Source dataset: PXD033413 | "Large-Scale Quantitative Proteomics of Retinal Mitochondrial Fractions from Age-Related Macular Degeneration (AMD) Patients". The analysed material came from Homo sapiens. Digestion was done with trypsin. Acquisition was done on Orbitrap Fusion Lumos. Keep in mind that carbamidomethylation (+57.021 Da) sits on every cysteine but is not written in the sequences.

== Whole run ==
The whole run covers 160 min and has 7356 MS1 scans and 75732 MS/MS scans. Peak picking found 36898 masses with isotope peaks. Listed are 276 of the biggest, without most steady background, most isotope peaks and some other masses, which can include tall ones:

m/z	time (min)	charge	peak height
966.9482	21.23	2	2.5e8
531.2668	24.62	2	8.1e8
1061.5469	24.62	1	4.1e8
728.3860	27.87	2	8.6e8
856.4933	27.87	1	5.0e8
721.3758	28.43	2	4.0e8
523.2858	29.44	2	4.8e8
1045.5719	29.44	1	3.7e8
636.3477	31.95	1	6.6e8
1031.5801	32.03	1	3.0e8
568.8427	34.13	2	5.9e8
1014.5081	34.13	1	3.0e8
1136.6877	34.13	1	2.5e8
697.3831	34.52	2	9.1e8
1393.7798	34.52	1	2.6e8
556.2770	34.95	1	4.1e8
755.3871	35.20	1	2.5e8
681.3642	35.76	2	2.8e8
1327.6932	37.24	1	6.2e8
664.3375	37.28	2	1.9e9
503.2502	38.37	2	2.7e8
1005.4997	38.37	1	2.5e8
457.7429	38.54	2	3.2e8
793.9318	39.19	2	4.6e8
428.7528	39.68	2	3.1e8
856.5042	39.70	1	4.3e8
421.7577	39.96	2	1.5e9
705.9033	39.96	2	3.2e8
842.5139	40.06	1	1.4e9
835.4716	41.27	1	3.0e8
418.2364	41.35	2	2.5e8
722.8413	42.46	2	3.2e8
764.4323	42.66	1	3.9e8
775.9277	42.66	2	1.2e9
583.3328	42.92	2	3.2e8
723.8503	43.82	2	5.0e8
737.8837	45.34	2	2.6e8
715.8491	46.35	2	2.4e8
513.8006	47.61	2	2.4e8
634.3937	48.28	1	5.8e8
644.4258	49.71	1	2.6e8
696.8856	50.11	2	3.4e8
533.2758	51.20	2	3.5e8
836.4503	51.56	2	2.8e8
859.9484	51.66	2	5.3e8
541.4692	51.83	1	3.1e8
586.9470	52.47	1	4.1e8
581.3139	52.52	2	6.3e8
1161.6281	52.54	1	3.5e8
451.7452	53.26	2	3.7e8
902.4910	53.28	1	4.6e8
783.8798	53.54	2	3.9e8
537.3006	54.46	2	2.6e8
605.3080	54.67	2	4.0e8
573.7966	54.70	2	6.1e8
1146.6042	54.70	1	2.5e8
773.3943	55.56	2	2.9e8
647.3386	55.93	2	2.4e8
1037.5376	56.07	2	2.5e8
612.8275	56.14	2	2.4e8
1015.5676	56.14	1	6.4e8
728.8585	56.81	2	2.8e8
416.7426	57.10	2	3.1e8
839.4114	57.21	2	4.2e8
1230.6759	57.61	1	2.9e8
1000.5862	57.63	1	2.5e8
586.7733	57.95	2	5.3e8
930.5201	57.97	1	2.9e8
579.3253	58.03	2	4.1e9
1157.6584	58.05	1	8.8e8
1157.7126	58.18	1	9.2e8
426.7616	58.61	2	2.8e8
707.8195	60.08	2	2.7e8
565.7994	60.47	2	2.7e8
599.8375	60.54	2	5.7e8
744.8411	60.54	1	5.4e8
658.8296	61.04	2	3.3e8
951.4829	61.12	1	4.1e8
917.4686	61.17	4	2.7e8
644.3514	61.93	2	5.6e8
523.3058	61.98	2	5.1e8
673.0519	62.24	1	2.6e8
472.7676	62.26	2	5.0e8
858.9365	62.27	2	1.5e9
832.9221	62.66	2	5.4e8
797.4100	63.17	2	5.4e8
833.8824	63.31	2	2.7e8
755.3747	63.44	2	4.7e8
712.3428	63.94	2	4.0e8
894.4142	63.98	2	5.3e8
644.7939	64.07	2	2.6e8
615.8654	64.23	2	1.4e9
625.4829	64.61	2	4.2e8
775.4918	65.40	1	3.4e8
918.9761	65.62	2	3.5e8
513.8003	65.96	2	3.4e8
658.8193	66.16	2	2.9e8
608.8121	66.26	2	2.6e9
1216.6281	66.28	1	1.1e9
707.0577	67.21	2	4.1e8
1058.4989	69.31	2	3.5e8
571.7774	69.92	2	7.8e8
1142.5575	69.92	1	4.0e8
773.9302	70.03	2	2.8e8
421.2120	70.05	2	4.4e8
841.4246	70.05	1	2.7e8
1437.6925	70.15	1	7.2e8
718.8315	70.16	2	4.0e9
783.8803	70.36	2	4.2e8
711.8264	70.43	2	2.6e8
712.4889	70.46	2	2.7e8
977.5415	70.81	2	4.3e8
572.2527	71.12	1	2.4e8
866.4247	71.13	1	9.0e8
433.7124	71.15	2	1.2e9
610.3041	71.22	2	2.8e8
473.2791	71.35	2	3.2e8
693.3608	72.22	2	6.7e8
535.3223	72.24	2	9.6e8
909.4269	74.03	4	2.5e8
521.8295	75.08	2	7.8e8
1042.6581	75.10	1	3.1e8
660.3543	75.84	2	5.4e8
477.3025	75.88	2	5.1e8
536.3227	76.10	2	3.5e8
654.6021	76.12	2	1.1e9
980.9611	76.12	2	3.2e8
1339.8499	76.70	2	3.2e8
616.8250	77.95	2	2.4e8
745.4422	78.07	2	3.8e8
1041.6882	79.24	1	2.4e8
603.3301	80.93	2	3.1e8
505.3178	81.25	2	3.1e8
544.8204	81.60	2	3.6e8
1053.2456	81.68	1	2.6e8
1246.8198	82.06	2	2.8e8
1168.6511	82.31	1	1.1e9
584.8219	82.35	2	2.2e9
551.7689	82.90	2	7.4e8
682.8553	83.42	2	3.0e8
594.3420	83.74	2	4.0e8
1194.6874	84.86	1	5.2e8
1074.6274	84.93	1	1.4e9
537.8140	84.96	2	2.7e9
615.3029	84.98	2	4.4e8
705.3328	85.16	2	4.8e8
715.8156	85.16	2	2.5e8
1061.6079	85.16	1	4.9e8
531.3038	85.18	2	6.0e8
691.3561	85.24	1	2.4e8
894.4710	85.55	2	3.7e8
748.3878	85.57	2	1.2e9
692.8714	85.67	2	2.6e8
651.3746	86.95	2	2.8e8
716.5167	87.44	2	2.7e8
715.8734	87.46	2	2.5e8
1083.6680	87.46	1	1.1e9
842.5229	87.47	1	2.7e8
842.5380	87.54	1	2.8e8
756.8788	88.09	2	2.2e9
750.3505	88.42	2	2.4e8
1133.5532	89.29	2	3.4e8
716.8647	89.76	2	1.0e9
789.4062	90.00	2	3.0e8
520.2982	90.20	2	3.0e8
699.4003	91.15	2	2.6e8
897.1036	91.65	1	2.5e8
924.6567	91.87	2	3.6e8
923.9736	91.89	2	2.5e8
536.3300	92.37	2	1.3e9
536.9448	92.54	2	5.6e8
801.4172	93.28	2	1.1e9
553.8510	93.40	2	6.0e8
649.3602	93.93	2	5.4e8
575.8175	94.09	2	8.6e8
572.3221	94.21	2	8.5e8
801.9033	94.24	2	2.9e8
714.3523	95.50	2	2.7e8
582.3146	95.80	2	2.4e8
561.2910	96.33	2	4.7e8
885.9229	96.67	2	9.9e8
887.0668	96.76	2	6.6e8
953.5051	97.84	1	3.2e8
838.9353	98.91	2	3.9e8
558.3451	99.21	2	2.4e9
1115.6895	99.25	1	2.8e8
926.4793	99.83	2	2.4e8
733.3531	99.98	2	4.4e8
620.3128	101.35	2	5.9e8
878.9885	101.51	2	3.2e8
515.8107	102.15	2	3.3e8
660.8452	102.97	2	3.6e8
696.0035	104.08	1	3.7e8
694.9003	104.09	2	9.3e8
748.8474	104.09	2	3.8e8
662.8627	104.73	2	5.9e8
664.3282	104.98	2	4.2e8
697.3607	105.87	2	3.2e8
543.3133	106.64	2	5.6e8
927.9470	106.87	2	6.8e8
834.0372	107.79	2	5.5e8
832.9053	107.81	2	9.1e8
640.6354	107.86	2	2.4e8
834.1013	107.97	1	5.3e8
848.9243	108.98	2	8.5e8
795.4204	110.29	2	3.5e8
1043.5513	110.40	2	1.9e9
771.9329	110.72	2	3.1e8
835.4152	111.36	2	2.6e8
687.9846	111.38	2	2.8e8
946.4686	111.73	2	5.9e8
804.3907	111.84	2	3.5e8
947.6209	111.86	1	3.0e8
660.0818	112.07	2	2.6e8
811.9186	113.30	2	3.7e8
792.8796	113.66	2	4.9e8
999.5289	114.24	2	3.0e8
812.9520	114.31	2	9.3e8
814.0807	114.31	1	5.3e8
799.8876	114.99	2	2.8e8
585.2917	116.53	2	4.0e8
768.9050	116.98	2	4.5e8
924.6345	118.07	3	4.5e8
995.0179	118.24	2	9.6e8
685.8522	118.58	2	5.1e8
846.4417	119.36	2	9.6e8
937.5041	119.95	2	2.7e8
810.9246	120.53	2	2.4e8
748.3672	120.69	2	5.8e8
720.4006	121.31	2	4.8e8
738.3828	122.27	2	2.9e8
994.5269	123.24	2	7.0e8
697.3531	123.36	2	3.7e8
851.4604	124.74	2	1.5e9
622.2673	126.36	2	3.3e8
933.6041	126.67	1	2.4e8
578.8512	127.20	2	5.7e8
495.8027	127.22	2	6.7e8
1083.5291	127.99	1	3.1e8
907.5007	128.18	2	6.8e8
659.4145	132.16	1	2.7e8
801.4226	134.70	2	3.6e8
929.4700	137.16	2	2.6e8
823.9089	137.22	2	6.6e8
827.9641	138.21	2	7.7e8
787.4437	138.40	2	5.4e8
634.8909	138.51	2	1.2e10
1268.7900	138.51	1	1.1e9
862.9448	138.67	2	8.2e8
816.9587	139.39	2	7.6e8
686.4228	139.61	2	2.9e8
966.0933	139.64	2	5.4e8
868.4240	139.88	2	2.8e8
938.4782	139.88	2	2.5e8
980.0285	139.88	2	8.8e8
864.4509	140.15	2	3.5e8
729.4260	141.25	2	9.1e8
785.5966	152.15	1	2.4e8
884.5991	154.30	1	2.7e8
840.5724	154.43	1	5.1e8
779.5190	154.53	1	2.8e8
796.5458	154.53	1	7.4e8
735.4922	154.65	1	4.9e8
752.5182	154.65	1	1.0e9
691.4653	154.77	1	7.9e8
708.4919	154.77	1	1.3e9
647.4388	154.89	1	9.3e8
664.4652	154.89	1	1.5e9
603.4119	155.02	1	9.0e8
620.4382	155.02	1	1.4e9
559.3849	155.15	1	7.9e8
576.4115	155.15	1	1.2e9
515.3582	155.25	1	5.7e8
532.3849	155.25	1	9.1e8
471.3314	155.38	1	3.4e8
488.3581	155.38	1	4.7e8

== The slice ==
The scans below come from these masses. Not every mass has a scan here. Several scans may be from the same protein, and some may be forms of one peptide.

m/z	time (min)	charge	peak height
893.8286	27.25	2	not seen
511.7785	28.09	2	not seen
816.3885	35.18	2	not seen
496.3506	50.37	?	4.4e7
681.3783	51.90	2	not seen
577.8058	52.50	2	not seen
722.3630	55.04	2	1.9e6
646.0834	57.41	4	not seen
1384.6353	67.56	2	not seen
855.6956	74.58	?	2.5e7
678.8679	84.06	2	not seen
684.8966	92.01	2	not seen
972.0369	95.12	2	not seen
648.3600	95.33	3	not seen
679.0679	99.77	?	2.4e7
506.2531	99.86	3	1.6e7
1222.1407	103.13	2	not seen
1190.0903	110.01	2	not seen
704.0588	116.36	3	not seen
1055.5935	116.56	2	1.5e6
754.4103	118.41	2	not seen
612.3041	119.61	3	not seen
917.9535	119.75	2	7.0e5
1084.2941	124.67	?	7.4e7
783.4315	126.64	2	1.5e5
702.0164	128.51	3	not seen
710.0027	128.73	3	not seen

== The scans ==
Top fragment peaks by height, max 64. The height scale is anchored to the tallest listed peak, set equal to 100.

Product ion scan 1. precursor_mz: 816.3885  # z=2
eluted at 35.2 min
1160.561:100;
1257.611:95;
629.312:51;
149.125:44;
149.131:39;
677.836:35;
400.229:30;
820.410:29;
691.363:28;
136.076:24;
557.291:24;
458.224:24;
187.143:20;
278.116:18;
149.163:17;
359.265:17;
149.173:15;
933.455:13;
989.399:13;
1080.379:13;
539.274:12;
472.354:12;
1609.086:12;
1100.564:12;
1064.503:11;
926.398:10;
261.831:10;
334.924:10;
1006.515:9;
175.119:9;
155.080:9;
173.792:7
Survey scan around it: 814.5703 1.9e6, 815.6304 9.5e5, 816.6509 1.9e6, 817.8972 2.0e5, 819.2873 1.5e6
Matched peaks: y1 at 175.119, y3 at 400.229, y6 at 691.363, y7 at 820.410, y10 at 1160.561, y11 at 1257.611, y11++ at 629.312, y12++ at 677.836, b3 at 278.116, int. GP at 155.080, immonium Y at 136.076
Likeliest peptide: YGGPPPGWEGPHPQR
Reliability: 0.99

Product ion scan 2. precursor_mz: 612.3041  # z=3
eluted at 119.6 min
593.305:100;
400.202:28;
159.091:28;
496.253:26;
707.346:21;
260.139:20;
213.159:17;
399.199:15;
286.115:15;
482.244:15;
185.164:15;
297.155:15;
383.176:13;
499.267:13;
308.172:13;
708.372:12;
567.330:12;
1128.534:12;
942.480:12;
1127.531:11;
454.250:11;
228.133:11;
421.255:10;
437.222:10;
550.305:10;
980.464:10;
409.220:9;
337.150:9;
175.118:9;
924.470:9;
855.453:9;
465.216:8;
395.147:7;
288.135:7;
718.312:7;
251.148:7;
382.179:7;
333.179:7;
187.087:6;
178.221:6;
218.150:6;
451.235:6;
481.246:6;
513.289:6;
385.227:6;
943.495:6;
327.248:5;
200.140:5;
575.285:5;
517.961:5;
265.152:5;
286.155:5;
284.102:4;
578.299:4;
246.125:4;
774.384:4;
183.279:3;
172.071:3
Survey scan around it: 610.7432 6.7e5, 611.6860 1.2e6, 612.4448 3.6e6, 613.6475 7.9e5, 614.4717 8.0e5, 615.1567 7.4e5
Matched peaks: y1 at 175.118, y3 at 409.220, y4 at 496.253, y5 at 593.305, y5++ at 297.155, y6 at 707.346, y8 at 980.464, y9 at 1127.531, y13++ at 774.384, b2 at 288.135, b6 at 708.372, b7 at 855.453, b8 at 942.480, y5-H2O at 575.285, b8-H2O at 924.470, a2 at 260.139, int. LH at 251.148, int. GLH at 308.172, int. GLHL at 421.255, immonium W at 159.091, y9 isotope at 1128.534
Likeliest peptide: TWGLHLFSWNPSYAR
Reliability: 0.99

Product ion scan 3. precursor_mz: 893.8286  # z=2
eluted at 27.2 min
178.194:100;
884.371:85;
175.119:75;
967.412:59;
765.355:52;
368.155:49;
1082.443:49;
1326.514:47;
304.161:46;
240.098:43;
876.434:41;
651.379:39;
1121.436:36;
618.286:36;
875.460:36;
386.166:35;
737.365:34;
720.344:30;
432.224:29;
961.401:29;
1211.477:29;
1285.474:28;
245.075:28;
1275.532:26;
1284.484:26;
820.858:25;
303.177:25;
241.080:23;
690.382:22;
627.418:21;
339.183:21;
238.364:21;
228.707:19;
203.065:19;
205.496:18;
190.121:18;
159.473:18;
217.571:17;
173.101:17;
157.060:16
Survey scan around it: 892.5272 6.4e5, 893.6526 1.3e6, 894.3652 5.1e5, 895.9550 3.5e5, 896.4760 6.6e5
Matched peaks: y1 at 175.119, y2 at 303.177, y3 at 432.224, y5 at 618.286, y6 at 765.355, y8 at 967.412, y9 at 1082.443, y10 at 1211.477, y11 at 1326.514, b2 at 203.065
Likeliest peptide: SDEEDEDSDFGEEQR
Reliability: 0.99

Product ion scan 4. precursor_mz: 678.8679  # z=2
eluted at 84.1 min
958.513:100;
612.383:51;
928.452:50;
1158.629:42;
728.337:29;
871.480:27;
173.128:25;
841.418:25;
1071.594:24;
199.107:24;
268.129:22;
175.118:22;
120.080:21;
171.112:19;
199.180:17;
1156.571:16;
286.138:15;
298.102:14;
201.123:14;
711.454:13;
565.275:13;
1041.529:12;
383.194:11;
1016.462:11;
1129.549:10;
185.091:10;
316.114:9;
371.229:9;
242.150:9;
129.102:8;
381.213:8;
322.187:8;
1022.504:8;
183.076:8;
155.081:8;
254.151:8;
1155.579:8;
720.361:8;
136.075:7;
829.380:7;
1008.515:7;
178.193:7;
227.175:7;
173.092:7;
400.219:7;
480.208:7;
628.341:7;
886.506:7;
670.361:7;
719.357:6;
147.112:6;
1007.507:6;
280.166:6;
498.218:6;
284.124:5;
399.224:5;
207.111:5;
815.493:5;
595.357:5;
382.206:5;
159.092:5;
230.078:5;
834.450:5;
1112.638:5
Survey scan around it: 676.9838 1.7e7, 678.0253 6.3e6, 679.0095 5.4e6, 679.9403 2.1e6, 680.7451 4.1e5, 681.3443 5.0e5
Matched peaks: y1 at 175.118, y5 at 612.383, y6 at 711.454, y7 at 871.480, y8 at 958.513, y9 at 1071.594, y10 at 1158.629, y11++ at 628.341, b2 at 199.107, b3 at 286.138, b4 at 399.224, y5-NH3 at 595.357, b3-H2O at 268.129, b4-H2O at 381.213, a2 at 171.112, a4 at 371.229, p-NH3++ at 670.361, int. SI-CO at 173.128, int. PS at 185.091, int. LI-CO at 199.180, int. SI at 201.123, int. LI at 227.175
Likeliest peptide: TPSISCVPNLIR
Reliability: 0.99
Probable second peptide in the scan: EADLSLYNEFR (2+, m/z 678.82): b3 at 316.114, y2 at 322.187, y4 at 565.275, y5 at 728.337, y6 at 841.418, y7 at 928.452, y8 at 1041.529

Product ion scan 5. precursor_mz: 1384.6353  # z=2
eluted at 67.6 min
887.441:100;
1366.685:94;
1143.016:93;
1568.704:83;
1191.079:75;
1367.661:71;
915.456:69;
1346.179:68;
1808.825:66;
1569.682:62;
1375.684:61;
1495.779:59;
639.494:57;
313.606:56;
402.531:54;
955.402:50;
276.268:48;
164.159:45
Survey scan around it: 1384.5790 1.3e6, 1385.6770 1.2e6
Matched peaks: y8 at 887.441, y15 at 1568.704, y24++ at 1191.079, b14 at 1367.661
Likeliest peptide: EQEPPPNPAPAAPAPGEDDPSSWASPR at M+1
Reliability: 0.60

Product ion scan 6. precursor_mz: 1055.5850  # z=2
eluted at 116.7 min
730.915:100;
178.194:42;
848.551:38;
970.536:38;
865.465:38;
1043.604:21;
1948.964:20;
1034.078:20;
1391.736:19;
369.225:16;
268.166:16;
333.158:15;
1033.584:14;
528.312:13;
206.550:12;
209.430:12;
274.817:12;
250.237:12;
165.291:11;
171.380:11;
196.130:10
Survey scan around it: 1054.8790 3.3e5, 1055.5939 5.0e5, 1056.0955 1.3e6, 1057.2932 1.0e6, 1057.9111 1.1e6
Matched peaks: y3 at 369.225, y7 at 848.551, y13++ at 730.915, y16++ at 865.465, y18++ at 970.536, b3 at 268.166, y9-NH3 at 1043.604
Likeliest peptide: GLPLPGDGEITPDLLPRPPR
Reliability: 0.90

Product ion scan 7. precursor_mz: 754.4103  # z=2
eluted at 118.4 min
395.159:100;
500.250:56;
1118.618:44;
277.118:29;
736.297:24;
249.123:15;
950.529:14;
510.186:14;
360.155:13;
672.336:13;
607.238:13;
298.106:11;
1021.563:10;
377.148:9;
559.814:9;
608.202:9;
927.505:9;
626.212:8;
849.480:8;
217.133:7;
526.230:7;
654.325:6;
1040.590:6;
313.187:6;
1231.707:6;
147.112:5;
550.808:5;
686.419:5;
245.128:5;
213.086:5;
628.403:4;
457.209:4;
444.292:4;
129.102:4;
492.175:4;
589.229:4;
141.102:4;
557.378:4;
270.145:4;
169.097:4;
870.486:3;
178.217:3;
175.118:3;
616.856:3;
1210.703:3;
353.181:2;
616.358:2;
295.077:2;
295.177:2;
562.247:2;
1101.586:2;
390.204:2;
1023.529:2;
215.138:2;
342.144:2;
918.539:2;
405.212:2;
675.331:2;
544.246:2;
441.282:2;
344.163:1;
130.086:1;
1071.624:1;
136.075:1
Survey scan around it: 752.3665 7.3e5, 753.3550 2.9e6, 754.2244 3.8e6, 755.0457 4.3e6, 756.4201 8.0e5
Matched peaks: y1 at 175.118, y4 at 444.292, y5 at 557.378, y6 at 686.419, y7 at 849.480, y8 at 950.529, y9 at 1021.563, y10 at 1118.618, y10++ at 559.814, y11 at 1231.707, y11++ at 616.358, b2 at 277.118, b3 at 390.204, y10-NH3 at 1101.586, y10-H2O++ at 550.808, a2 at 249.123, int. PAT at 270.145, int. PATYE at 562.247, int. PATYEI at 675.331, immonium Y at 136.075, y11++ isotope at 616.856
Likeliest peptide: FELPATYEIGIVR
Reliability: 0.99

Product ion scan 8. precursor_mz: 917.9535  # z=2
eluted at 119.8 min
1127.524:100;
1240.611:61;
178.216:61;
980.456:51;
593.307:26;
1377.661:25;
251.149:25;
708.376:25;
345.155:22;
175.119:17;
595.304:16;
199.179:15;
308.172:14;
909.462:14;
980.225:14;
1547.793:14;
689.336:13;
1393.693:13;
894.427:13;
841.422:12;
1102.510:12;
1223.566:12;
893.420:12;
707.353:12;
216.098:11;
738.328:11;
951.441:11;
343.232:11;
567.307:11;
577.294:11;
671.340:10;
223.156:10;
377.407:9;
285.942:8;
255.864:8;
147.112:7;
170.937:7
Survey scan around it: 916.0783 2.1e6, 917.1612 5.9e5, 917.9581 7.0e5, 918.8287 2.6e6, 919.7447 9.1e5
Same neutral mass as scan 2, at another charge and at about the same time. Shared peaks include that scan's b6, y1, y5, y6, y8 and y9.
Matched peaks: y1 at 175.119, y5 at 593.307, y6 at 707.353, y7 at 893.420, y8 at 980.456, y9 at 1127.524, y10 at 1240.611, y11 at 1377.661, y11++ at 689.336, y13 at 1547.793, b3 at 345.155, b5 at 595.304, b6 at 708.376, y10-NH3 at 1223.566, b5-H2O at 577.294, int. LH-CO at 223.156, int. LH at 251.149, int. GLH at 308.172, y7 isotope at 894.427
Likeliest peptide: TWGLHLFSWNPSYAR
Reliability: 0.99

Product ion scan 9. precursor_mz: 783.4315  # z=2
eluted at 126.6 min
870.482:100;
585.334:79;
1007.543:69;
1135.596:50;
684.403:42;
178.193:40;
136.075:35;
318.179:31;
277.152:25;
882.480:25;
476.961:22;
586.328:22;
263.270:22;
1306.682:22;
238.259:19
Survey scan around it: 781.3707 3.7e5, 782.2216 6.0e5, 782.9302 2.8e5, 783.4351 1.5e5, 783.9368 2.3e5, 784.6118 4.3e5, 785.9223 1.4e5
Matched peaks: y5 at 585.334, y6 at 684.403, y7 at 870.482, y8 at 1007.543, y9 at 1135.596, b3 at 318.179
Likeliest peptide: FLGLQHWVPELAR
Reliability: 0.99

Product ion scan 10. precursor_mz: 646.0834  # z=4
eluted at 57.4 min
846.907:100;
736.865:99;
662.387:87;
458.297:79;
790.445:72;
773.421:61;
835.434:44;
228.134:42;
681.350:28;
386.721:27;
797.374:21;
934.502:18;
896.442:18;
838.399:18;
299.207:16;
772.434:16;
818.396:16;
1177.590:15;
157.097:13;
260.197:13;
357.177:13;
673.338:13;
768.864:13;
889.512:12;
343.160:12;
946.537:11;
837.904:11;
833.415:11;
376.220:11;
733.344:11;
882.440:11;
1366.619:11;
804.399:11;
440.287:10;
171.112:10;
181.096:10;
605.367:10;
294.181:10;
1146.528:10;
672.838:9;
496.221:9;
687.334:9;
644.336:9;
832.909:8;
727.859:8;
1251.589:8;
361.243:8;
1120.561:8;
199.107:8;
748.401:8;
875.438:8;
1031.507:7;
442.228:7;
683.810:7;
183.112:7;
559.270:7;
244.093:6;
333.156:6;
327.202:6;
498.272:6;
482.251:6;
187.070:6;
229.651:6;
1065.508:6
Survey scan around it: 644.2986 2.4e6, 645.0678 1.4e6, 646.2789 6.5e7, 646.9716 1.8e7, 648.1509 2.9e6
Matched peaks: y2 at 260.197, y3 at 361.243, y4 at 458.297, y4++ at 229.651, y5 at 605.367, y6 at 662.387, y7 at 790.445, y8 at 889.512, y9 at 946.537, y22++ at 1177.590, b2 at 157.097, b3 at 228.134, b4 at 327.202, b5 at 442.228, b11++ at 559.270, b14++ at 672.838, b15++ at 736.865, b16++ at 818.396, b17++ at 846.907, b18++ at 896.442, y4-H2O at 440.287, y5-H2O++ at 294.181, y7-H2O at 772.434, y7-NH3 at 773.421, y7-H2O++ at 386.721, b9-H2O at 875.438, b15-H2O++ at 727.859, b17-H2O++ at 837.904, b17-NH3++ at 838.399, a4 at 299.207, int. AV at 171.112, int. PT-H2O at 181.096, int. DA at 187.070, int. PT at 199.107, int. QGF at 333.156, int. GAVD at 343.160, int. AVDA at 357.177, b14++ isotope at 673.338
Likeliest peptide: VGAVDADKHHSLGGQYGVQGFPTIK
Reliability: 0.99

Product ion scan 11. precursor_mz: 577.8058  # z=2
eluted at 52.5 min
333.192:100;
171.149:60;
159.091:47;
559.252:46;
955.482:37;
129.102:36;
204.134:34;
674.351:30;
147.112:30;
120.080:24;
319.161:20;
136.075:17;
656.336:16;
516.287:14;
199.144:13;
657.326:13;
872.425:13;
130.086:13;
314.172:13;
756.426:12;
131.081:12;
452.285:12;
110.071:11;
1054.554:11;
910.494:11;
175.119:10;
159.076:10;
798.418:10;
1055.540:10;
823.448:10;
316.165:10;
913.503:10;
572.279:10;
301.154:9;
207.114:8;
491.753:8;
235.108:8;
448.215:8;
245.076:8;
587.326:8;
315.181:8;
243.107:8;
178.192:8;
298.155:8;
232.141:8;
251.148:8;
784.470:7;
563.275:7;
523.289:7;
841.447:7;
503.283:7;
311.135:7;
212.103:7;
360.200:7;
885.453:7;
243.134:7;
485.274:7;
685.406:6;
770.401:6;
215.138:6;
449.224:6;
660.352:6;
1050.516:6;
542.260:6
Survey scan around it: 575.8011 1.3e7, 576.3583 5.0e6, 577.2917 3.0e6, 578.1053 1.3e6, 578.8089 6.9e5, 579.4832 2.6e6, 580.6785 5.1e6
Matched peaks: y1 at 147.112, y2 at 204.134, y3 at 319.161, y5 at 503.283, y7 at 657.326, y8 at 770.401, y9 at 841.447, y11 at 1055.540, b2 at 199.144, b3 at 314.172, y1-H2O at 129.102, y1-NH3 at 130.086, y3-H2O at 301.154, y5-H2O at 485.274, a2 at 171.149
Likeliest peptide: VVDALGN(-nh3)AIDGK
Reliability: 0.60

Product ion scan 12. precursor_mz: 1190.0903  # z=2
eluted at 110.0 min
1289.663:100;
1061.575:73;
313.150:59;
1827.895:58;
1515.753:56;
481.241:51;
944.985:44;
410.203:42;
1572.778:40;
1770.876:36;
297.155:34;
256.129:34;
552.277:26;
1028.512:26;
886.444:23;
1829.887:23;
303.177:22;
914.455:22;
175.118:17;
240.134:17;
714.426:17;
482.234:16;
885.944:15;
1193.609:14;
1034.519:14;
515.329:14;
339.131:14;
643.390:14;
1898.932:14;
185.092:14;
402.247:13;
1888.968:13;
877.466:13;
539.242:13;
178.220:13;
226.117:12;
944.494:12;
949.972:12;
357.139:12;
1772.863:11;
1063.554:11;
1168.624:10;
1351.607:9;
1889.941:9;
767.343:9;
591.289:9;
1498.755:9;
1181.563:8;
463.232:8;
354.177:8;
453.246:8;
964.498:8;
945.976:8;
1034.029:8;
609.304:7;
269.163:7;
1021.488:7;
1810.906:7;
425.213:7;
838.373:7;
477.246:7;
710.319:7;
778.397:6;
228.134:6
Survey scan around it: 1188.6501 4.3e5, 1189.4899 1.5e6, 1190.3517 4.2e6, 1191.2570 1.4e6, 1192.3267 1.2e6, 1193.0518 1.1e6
Matched peaks: y1 at 175.118, y2 at 303.177, y3 at 402.247, y4 at 515.329, y5 at 643.390, y6 at 714.426, y9 at 1061.575, y11 at 1289.663, y13 at 1515.753, y14 at 1572.778, y16 at 1770.876, y16++ at 885.944, y17 at 1827.895, y17++ at 914.455, y18 at 1898.932, y18++ at 949.972, y20++ at 1034.029, b2 at 185.092, b3 at 256.129, b4 at 313.150, b5 at 410.203, b6 at 481.241, b7 at 552.277, b8 at 609.304, b6-H2O at 463.232, b8-H2O at 591.289, a3 at 228.134, a6 at 453.246, p-NH3++ at 1181.563, int. AGP at 226.117, int. PAA at 240.134, int. AAGP at 297.155, y16++ isotope at 886.444
Likeliest peptide: (ac)-AAAGPAAGPTGPEPMPSYAQLVQR
Reliability: 0.99

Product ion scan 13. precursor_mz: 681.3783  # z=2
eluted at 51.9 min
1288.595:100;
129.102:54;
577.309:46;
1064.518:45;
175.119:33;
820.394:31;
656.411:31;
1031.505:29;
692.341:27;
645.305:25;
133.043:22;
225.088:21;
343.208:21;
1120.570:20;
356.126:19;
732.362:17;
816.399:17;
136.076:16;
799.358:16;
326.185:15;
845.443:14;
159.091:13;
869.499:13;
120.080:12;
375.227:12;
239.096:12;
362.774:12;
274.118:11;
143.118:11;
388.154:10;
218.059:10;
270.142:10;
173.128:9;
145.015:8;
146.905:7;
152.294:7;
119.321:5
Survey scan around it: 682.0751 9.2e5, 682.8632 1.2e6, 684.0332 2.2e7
Matched peaks: no assignments
Likeliest peptide: no peptide assigned

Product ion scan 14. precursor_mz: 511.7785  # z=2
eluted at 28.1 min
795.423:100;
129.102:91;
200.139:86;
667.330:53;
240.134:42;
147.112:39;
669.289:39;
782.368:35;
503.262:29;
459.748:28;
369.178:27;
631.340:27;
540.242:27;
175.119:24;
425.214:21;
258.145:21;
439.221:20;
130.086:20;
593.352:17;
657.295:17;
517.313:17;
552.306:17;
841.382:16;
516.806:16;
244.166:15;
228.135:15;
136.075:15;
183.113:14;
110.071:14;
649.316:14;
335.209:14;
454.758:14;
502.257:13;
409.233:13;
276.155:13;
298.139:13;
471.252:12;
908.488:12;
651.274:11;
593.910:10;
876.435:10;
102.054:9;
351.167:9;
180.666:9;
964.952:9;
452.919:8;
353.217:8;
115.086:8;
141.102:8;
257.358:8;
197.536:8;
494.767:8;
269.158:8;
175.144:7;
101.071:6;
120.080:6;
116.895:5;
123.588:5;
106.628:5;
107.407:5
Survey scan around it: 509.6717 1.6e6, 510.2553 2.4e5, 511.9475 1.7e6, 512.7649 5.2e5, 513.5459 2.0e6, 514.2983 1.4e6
Matched peaks: y1 at 147.112, y2 at 276.155, y3 at 439.221, y4 at 552.306, y5 at 667.330, y6 at 795.423, y7++ at 454.758, b2 at 228.135, b4 at 471.252, b7 at 876.435, y1-H2O at 129.102, y1-NH3 at 130.086, y2-H2O at 258.145, y5-H2O at 649.316, a2 at 200.139, p-NH3++ at 503.262, immonium E at 102.054, immonium Y at 136.075
Likeliest peptide: NLKDIYEK
Reliability: 0.99

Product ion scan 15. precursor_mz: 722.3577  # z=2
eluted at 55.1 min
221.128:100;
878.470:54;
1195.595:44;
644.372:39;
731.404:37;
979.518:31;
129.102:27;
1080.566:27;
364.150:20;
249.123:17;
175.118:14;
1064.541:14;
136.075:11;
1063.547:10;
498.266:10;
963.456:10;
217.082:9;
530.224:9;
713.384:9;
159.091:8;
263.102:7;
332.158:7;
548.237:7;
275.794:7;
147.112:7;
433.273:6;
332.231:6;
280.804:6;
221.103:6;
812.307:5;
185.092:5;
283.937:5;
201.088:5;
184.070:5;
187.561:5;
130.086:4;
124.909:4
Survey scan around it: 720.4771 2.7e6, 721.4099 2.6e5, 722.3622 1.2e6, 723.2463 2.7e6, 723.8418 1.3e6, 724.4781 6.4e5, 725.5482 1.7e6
Matched peaks: y1 at 147.112, y3 at 332.231, y4 at 433.273, y6 at 644.372, y7 at 731.404, y8 at 878.470, y9 at 979.518, y10 at 1080.566, y11 at 1195.595, b2 at 249.123, b3 at 364.150, y1-H2O at 129.102, y1-NH3 at 130.086, y10-NH3 at 1063.547, b5-H2O at 548.237, a2 at 221.128, int. SP at 185.092, int. DT at 217.082, int. FD at 263.102, int. FSP at 332.158, int. PNTGK at 498.266
Likeliest peptide: TFDTTFSPNTGKK
Reliability: 0.99

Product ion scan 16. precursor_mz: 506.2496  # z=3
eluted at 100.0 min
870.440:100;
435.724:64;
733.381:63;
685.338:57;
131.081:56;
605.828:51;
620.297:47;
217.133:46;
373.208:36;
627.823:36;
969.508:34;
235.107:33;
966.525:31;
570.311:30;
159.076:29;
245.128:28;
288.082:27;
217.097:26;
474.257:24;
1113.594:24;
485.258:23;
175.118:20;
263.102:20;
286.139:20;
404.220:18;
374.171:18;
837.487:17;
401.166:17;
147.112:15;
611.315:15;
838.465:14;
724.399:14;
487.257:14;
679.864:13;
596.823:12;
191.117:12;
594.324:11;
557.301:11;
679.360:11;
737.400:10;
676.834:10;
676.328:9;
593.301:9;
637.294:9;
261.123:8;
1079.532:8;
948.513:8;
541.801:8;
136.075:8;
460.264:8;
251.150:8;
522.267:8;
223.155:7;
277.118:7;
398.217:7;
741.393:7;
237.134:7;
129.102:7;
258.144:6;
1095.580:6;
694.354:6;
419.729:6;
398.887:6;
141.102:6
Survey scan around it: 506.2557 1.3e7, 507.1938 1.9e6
Matched peaks: y1 at 175.118, y3 at 460.264, y4 at 620.297, y5 at 733.381, y6 at 870.440, y6++ at 435.724, y7 at 969.508, y7++ at 485.258, y8++ at 541.801, y9++ at 570.311, y10++ at 627.823, y11++ at 685.338, b2 at 263.102, y11-H2O++ at 676.328, a2 at 235.107, int. HL-CO at 223.155, int. VH at 237.134, int. HL at 251.150, int. DGL at 286.139, int. DDG at 288.082, int. DDGL at 401.166, y11-H2O++ isotope at 676.834
Likeliest peptide: FDDGLVHLCWVR
Reliability: 0.99

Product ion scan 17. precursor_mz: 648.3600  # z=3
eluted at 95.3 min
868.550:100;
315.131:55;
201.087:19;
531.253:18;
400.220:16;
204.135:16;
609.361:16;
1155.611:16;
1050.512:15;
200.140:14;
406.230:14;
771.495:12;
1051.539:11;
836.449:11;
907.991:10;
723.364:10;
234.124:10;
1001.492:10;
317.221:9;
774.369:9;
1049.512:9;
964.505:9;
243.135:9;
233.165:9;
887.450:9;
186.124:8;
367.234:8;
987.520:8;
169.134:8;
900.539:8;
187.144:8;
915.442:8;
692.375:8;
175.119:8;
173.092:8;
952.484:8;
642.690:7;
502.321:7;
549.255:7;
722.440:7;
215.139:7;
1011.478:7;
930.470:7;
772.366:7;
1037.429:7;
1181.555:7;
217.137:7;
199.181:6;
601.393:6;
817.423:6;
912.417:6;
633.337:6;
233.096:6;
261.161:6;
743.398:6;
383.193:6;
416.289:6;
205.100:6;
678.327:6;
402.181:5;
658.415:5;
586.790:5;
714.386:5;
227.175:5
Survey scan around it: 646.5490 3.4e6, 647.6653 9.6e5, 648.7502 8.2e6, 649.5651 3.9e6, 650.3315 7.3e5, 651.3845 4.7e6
Matched peaks: y2 at 204.135, y3 at 317.221, y4 at 416.289, y6 at 658.415, y7 at 771.495, y8 at 900.539, y16++ at 907.991, b2 at 186.124, b8 at 915.442, b10++ at 586.790, a8 at 887.450, p-NH3+++ at 642.690
Likeliest peptide: KGELTQEEKELLEVIGK
Reliability: 0.90
Probable second peptide in the scan: AENIPAVVIEIK (2+, m/z 648.38): b2 at 201.087, b3 at 315.131, y4 at 502.321, y5 at 601.393, y8 at 868.550

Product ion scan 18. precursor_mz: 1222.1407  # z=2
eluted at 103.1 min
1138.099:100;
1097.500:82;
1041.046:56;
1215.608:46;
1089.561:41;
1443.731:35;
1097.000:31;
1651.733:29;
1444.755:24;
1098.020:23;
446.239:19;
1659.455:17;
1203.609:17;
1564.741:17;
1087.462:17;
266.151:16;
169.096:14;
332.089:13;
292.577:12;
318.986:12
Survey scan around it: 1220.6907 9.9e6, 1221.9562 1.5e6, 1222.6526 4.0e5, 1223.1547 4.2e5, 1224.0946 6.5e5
Matched peaks: y13 at 1443.731, y20++ at 1041.046, y21++ at 1089.561, y22++ at 1138.099, b2 at 169.096, b3 at 266.151, y11-H2O at 1215.608
Likeliest peptide: APPPPPLAASTPLLHGEFGSYPAR
Reliability: 0.60

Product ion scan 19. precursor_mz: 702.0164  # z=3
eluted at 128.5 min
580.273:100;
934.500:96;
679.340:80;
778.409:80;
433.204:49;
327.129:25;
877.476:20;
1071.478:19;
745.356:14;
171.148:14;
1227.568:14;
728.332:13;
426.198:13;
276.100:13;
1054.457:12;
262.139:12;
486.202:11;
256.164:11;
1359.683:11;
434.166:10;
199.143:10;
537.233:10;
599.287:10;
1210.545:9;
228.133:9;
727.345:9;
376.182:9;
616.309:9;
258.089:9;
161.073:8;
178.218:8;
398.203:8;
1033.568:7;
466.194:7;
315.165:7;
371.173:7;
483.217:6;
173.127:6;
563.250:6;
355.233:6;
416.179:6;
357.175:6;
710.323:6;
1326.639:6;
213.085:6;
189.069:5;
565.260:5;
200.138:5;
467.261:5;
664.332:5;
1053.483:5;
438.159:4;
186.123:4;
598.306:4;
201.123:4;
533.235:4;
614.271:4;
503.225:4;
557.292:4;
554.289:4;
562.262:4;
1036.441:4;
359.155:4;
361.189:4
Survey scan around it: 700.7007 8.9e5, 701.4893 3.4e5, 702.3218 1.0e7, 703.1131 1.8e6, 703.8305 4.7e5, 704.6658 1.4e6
Matched peaks: y2 at 262.139, y3 at 376.182, y4 at 433.204, y5 at 580.273, y6 at 679.340, y7 at 778.409, y8 at 877.476, y9 at 934.500, y10 at 1033.568, y13 at 1359.683, b2 at 189.069, b3 at 276.100, b5 at 503.225, b6 at 616.309, b7 at 745.356, b10 at 1071.478, b12 at 1227.568, b13 at 1326.639, y3-NH3 at 359.155, y4-NH3 at 416.179, y5-H2O at 562.262, y5-NH3 at 563.250, b3-H2O at 258.089, b4-H2O at 371.173, b5-NH3 at 486.202, b6-H2O at 598.306, b6-NH3 at 599.287, b7-H2O at 727.345, b7-NH3 at 728.332, b10-NH3 at 1054.457, b12-NH3 at 1210.545, a2 at 161.073, int. VV-CO at 171.148, int. SL-CO at 173.127, int. VV at 199.143, int. LN-CO at 200.138, int. SL at 201.123, int. PD at 213.085, int. LN at 228.133, int. VGV at 256.164, int. SLN at 315.165, int. PDN at 327.129, int. VGVV at 355.233, int. NLE at 357.175, int. PDNV at 426.198, int. FGND at 434.166, int. PDNVG at 483.217
Likeliest peptide: GMSLNLEPDNVGVVVFGNDK
Reliability: 0.99

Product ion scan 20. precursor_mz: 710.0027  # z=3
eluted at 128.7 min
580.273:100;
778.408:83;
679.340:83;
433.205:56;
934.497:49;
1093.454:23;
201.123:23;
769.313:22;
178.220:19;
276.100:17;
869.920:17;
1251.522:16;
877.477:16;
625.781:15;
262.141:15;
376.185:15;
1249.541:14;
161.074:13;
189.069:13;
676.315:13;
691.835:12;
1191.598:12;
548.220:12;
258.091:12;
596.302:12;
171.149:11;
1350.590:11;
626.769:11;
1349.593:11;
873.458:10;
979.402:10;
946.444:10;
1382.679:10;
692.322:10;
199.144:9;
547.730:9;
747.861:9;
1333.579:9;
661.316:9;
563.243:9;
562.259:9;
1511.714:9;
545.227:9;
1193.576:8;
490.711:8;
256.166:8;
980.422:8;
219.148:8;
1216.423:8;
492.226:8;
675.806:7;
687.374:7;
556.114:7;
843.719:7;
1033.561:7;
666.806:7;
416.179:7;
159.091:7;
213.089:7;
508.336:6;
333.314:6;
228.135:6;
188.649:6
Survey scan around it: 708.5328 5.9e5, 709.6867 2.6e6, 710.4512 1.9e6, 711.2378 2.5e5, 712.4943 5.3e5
Compared with scan 19, the neutral mass is about 23.96 Da heavier. Shared peaks include scan 19's y3, y4, y5, y6, y7, y8, y9 and y10. Moved by the same mass: scan 19's b12 to 1251.522, b13 to 1350.590.
Matched peaks: y2 at 262.141, y3 at 376.185, y4 at 433.205, y5 at 580.273, y6 at 679.340, y7 at 778.408, y8 at 877.477, y9 at 934.497, y10 at 1033.561, y13++ at 692.322, b2 at 189.069, b3 at 276.100, b12 at 1251.522, b13 at 1350.590, y4-NH3 at 416.179, y5-H2O at 562.259, y5-NH3 at 563.243, b3-H2O at 258.091, b13-NH3 at 1333.579, a2 at 161.074, int. VV-CO at 171.149, int. VV at 199.144, int. SL at 201.123, int. LN at 228.135, int. VGV at 256.166
Likeliest peptide: GMSLNLEPDNVGVVVFGNDK plus an aluminium ion in place of three protons (+23.958 Da), site not determined
Reliability: 0.90

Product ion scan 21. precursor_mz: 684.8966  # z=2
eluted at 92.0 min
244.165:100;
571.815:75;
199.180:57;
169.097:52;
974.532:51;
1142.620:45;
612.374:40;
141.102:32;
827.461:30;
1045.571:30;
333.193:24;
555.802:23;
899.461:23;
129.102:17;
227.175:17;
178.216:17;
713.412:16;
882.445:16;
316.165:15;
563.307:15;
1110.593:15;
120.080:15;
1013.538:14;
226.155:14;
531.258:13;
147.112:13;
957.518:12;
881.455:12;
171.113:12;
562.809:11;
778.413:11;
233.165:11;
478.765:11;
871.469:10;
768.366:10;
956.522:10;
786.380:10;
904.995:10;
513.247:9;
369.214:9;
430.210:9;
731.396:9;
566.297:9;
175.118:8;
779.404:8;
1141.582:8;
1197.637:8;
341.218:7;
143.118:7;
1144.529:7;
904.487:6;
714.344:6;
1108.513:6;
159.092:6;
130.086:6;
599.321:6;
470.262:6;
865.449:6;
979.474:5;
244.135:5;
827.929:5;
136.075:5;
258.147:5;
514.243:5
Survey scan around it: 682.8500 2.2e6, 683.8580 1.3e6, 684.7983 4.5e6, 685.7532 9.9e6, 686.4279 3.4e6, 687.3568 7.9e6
Matched peaks: y1 at 147.112, y2 at 244.165, y6 at 612.374, y7 at 713.412, y8 at 827.461, y9 at 974.532, y10 at 1045.571, y11 at 1142.620, y11++ at 571.815, b2 at 227.175, y1-H2O at 129.102, y1-NH3 at 130.086, y2-H2O at 226.155, y9-H2O at 956.522, y9-H2O++ at 478.765, y11-H2O++ at 562.809, y11-NH3++ at 563.307, a2 at 199.180, int. PA-CO at 141.102, int. GI-CO at 143.118, int. PA at 169.097, int. GI at 171.113, int. PAF at 316.165, int. PTGI at 369.214, int. PAFN at 430.210, int. PAFNT at 531.258, immonium F at 120.080
Likeliest peptide: LLPAFNTPTGIPK
Reliability: 0.99

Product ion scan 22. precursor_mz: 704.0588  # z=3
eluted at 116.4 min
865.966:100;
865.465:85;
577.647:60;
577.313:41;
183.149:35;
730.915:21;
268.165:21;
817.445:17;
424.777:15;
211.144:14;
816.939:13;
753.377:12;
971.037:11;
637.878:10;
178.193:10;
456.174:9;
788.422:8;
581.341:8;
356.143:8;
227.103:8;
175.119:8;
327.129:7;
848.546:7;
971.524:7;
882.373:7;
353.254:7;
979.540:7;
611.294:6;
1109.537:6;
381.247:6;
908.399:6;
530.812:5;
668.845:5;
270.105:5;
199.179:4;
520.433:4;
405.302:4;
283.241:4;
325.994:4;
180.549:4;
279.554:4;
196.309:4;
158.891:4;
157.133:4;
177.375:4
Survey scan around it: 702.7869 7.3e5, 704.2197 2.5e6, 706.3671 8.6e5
The same neutral mass as scan 6, at another charge and at about the same time. Recurring here: scan 6's b3, y7, y13++ and y16++.
Matched peaks: y1 at 175.119, y7 at 848.546, y7++ at 424.777, y9++ at 530.812, y10++ at 581.341, y11++ at 637.878, y13++ at 730.915, y14++ at 788.422, y15++ at 816.939, y16++ at 865.465, b3 at 268.165, b4 at 381.247, a4 at 353.254, int. PGDG at 327.129, int. PGDGE at 456.174, y15++ isotope at 817.445, y16++ isotope at 865.966
Likeliest peptide: GLPLPGDGEITPDLLPRPPR
Reliability: 0.99

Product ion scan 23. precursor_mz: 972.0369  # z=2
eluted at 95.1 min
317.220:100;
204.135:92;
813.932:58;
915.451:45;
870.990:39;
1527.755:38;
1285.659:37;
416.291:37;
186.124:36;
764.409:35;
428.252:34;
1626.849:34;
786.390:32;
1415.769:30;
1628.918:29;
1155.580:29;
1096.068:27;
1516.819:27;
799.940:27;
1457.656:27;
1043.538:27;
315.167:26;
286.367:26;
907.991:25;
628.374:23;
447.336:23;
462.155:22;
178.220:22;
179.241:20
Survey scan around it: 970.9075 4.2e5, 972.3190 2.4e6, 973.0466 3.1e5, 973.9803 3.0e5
Same neutral mass as scan 17, at another charge and at about the same time. The peaks in common include that scan's b2, b8, y2, y3, y4 and y16++.
Matched peaks: y2 at 204.135, y3 at 317.220, y4 at 416.291, y14 at 1628.918, y16++ at 907.991, b2 at 186.124, b3 at 315.167, b4 at 428.252, b7 at 786.390, b8 at 915.451, b9 at 1043.538, b11 at 1285.659, b13++ at 764.409, b14 at 1626.849, b14++ at 813.932
Likeliest peptide: KGELTQEEKELLEVIGK
Reliability: 0.99

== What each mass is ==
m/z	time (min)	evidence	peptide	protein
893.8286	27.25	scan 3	SDEEDEDSDFGEEQR	GPAM
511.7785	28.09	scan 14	NLKDIYEK	ANKMY2
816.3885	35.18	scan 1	YGGPPPGWEGPHPQR	RBM47
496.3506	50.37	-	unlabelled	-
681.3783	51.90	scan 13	unlabelled	-
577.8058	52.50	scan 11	VVDALGN(-nh3)AIDGK (uncertain)	ATP5F1A, if the peptide is right
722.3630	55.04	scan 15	TFDTTFSPNTGKK	VDAC2
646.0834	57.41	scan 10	VGAVDADKHHSLGGQYGVQGFPTIK	PDIA6
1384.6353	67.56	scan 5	EQEPPPNPAPAAPAPGEDDPSSWASPR at M+1 (uncertain)	MAN1C1, if the peptide is right
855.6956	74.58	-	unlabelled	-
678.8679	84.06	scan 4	TPSISCVPNLIR	ATP13A3
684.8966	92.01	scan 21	LLPAFNTPTGIPK	MAN1C1
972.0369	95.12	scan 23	KGELTQEEKELLEVIGK	ANKMY2
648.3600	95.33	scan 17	KGELTQEEKELLEVIGK	ANKMY2
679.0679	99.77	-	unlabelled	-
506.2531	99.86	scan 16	FDDGLVHLCWVR	SPHK2
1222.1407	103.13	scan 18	APPPPPLAASTPLLHGEFGSYPAR (uncertain)	SPHK2, if the peptide is right
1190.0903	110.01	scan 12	(ac)-AAAGPAAGPTGPEPMPSYAQLVQR	CERS1
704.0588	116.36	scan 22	GLPLPGDGEITPDLLPRPPR	SPHK2
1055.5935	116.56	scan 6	GLPLPGDGEITPDLLPRPPR	SPHK2
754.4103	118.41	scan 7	FELPATYEIGIVR	ATP13A3
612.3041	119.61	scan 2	TWGLHLFSWNPSYAR	MFGE8
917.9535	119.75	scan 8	TWGLHLFSWNPSYAR	MFGE8
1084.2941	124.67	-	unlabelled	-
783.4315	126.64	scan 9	FLGLQHWVPELAR	MFGE8
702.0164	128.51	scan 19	GMSLNLEPDNVGVVVFGNDK	ATP5F1A
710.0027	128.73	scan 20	GMSLNLEPDNVGVVVFGNDK with an aluminium ion in place of three protons (+23.958 Da) (unlocalised)	ATP5F1A

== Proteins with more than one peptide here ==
- Scans 2, 8 and 9: 2 peptides of Lactadherin (MFGE8, Q08431). These scans cover residues 95-107 and 254-268 of its 387 residues.
- Scans 4 and 7: 2 peptides of Polyamine-transporting ATPase 13A3 (ATP13A3, Q9H7F0). These scans cover residues 612-624 and 915-926 of its 1226 residues.
- Scans 6, 16 and 22: 2 peptides of Sphingosine kinase 2 (SPHK2, Q9NRA0). These scans cover residues 163-182 and 561-572 of its 654 residues. Scan 18 may belong here too.
- Scans 14, 17 and 23: 2 peptides of Ankyrin repeat and MYND domain-containing protein 2 (ANKMY2, Q8IV38). These scans cover residues 6-22 and 359-366 of its 441 residues.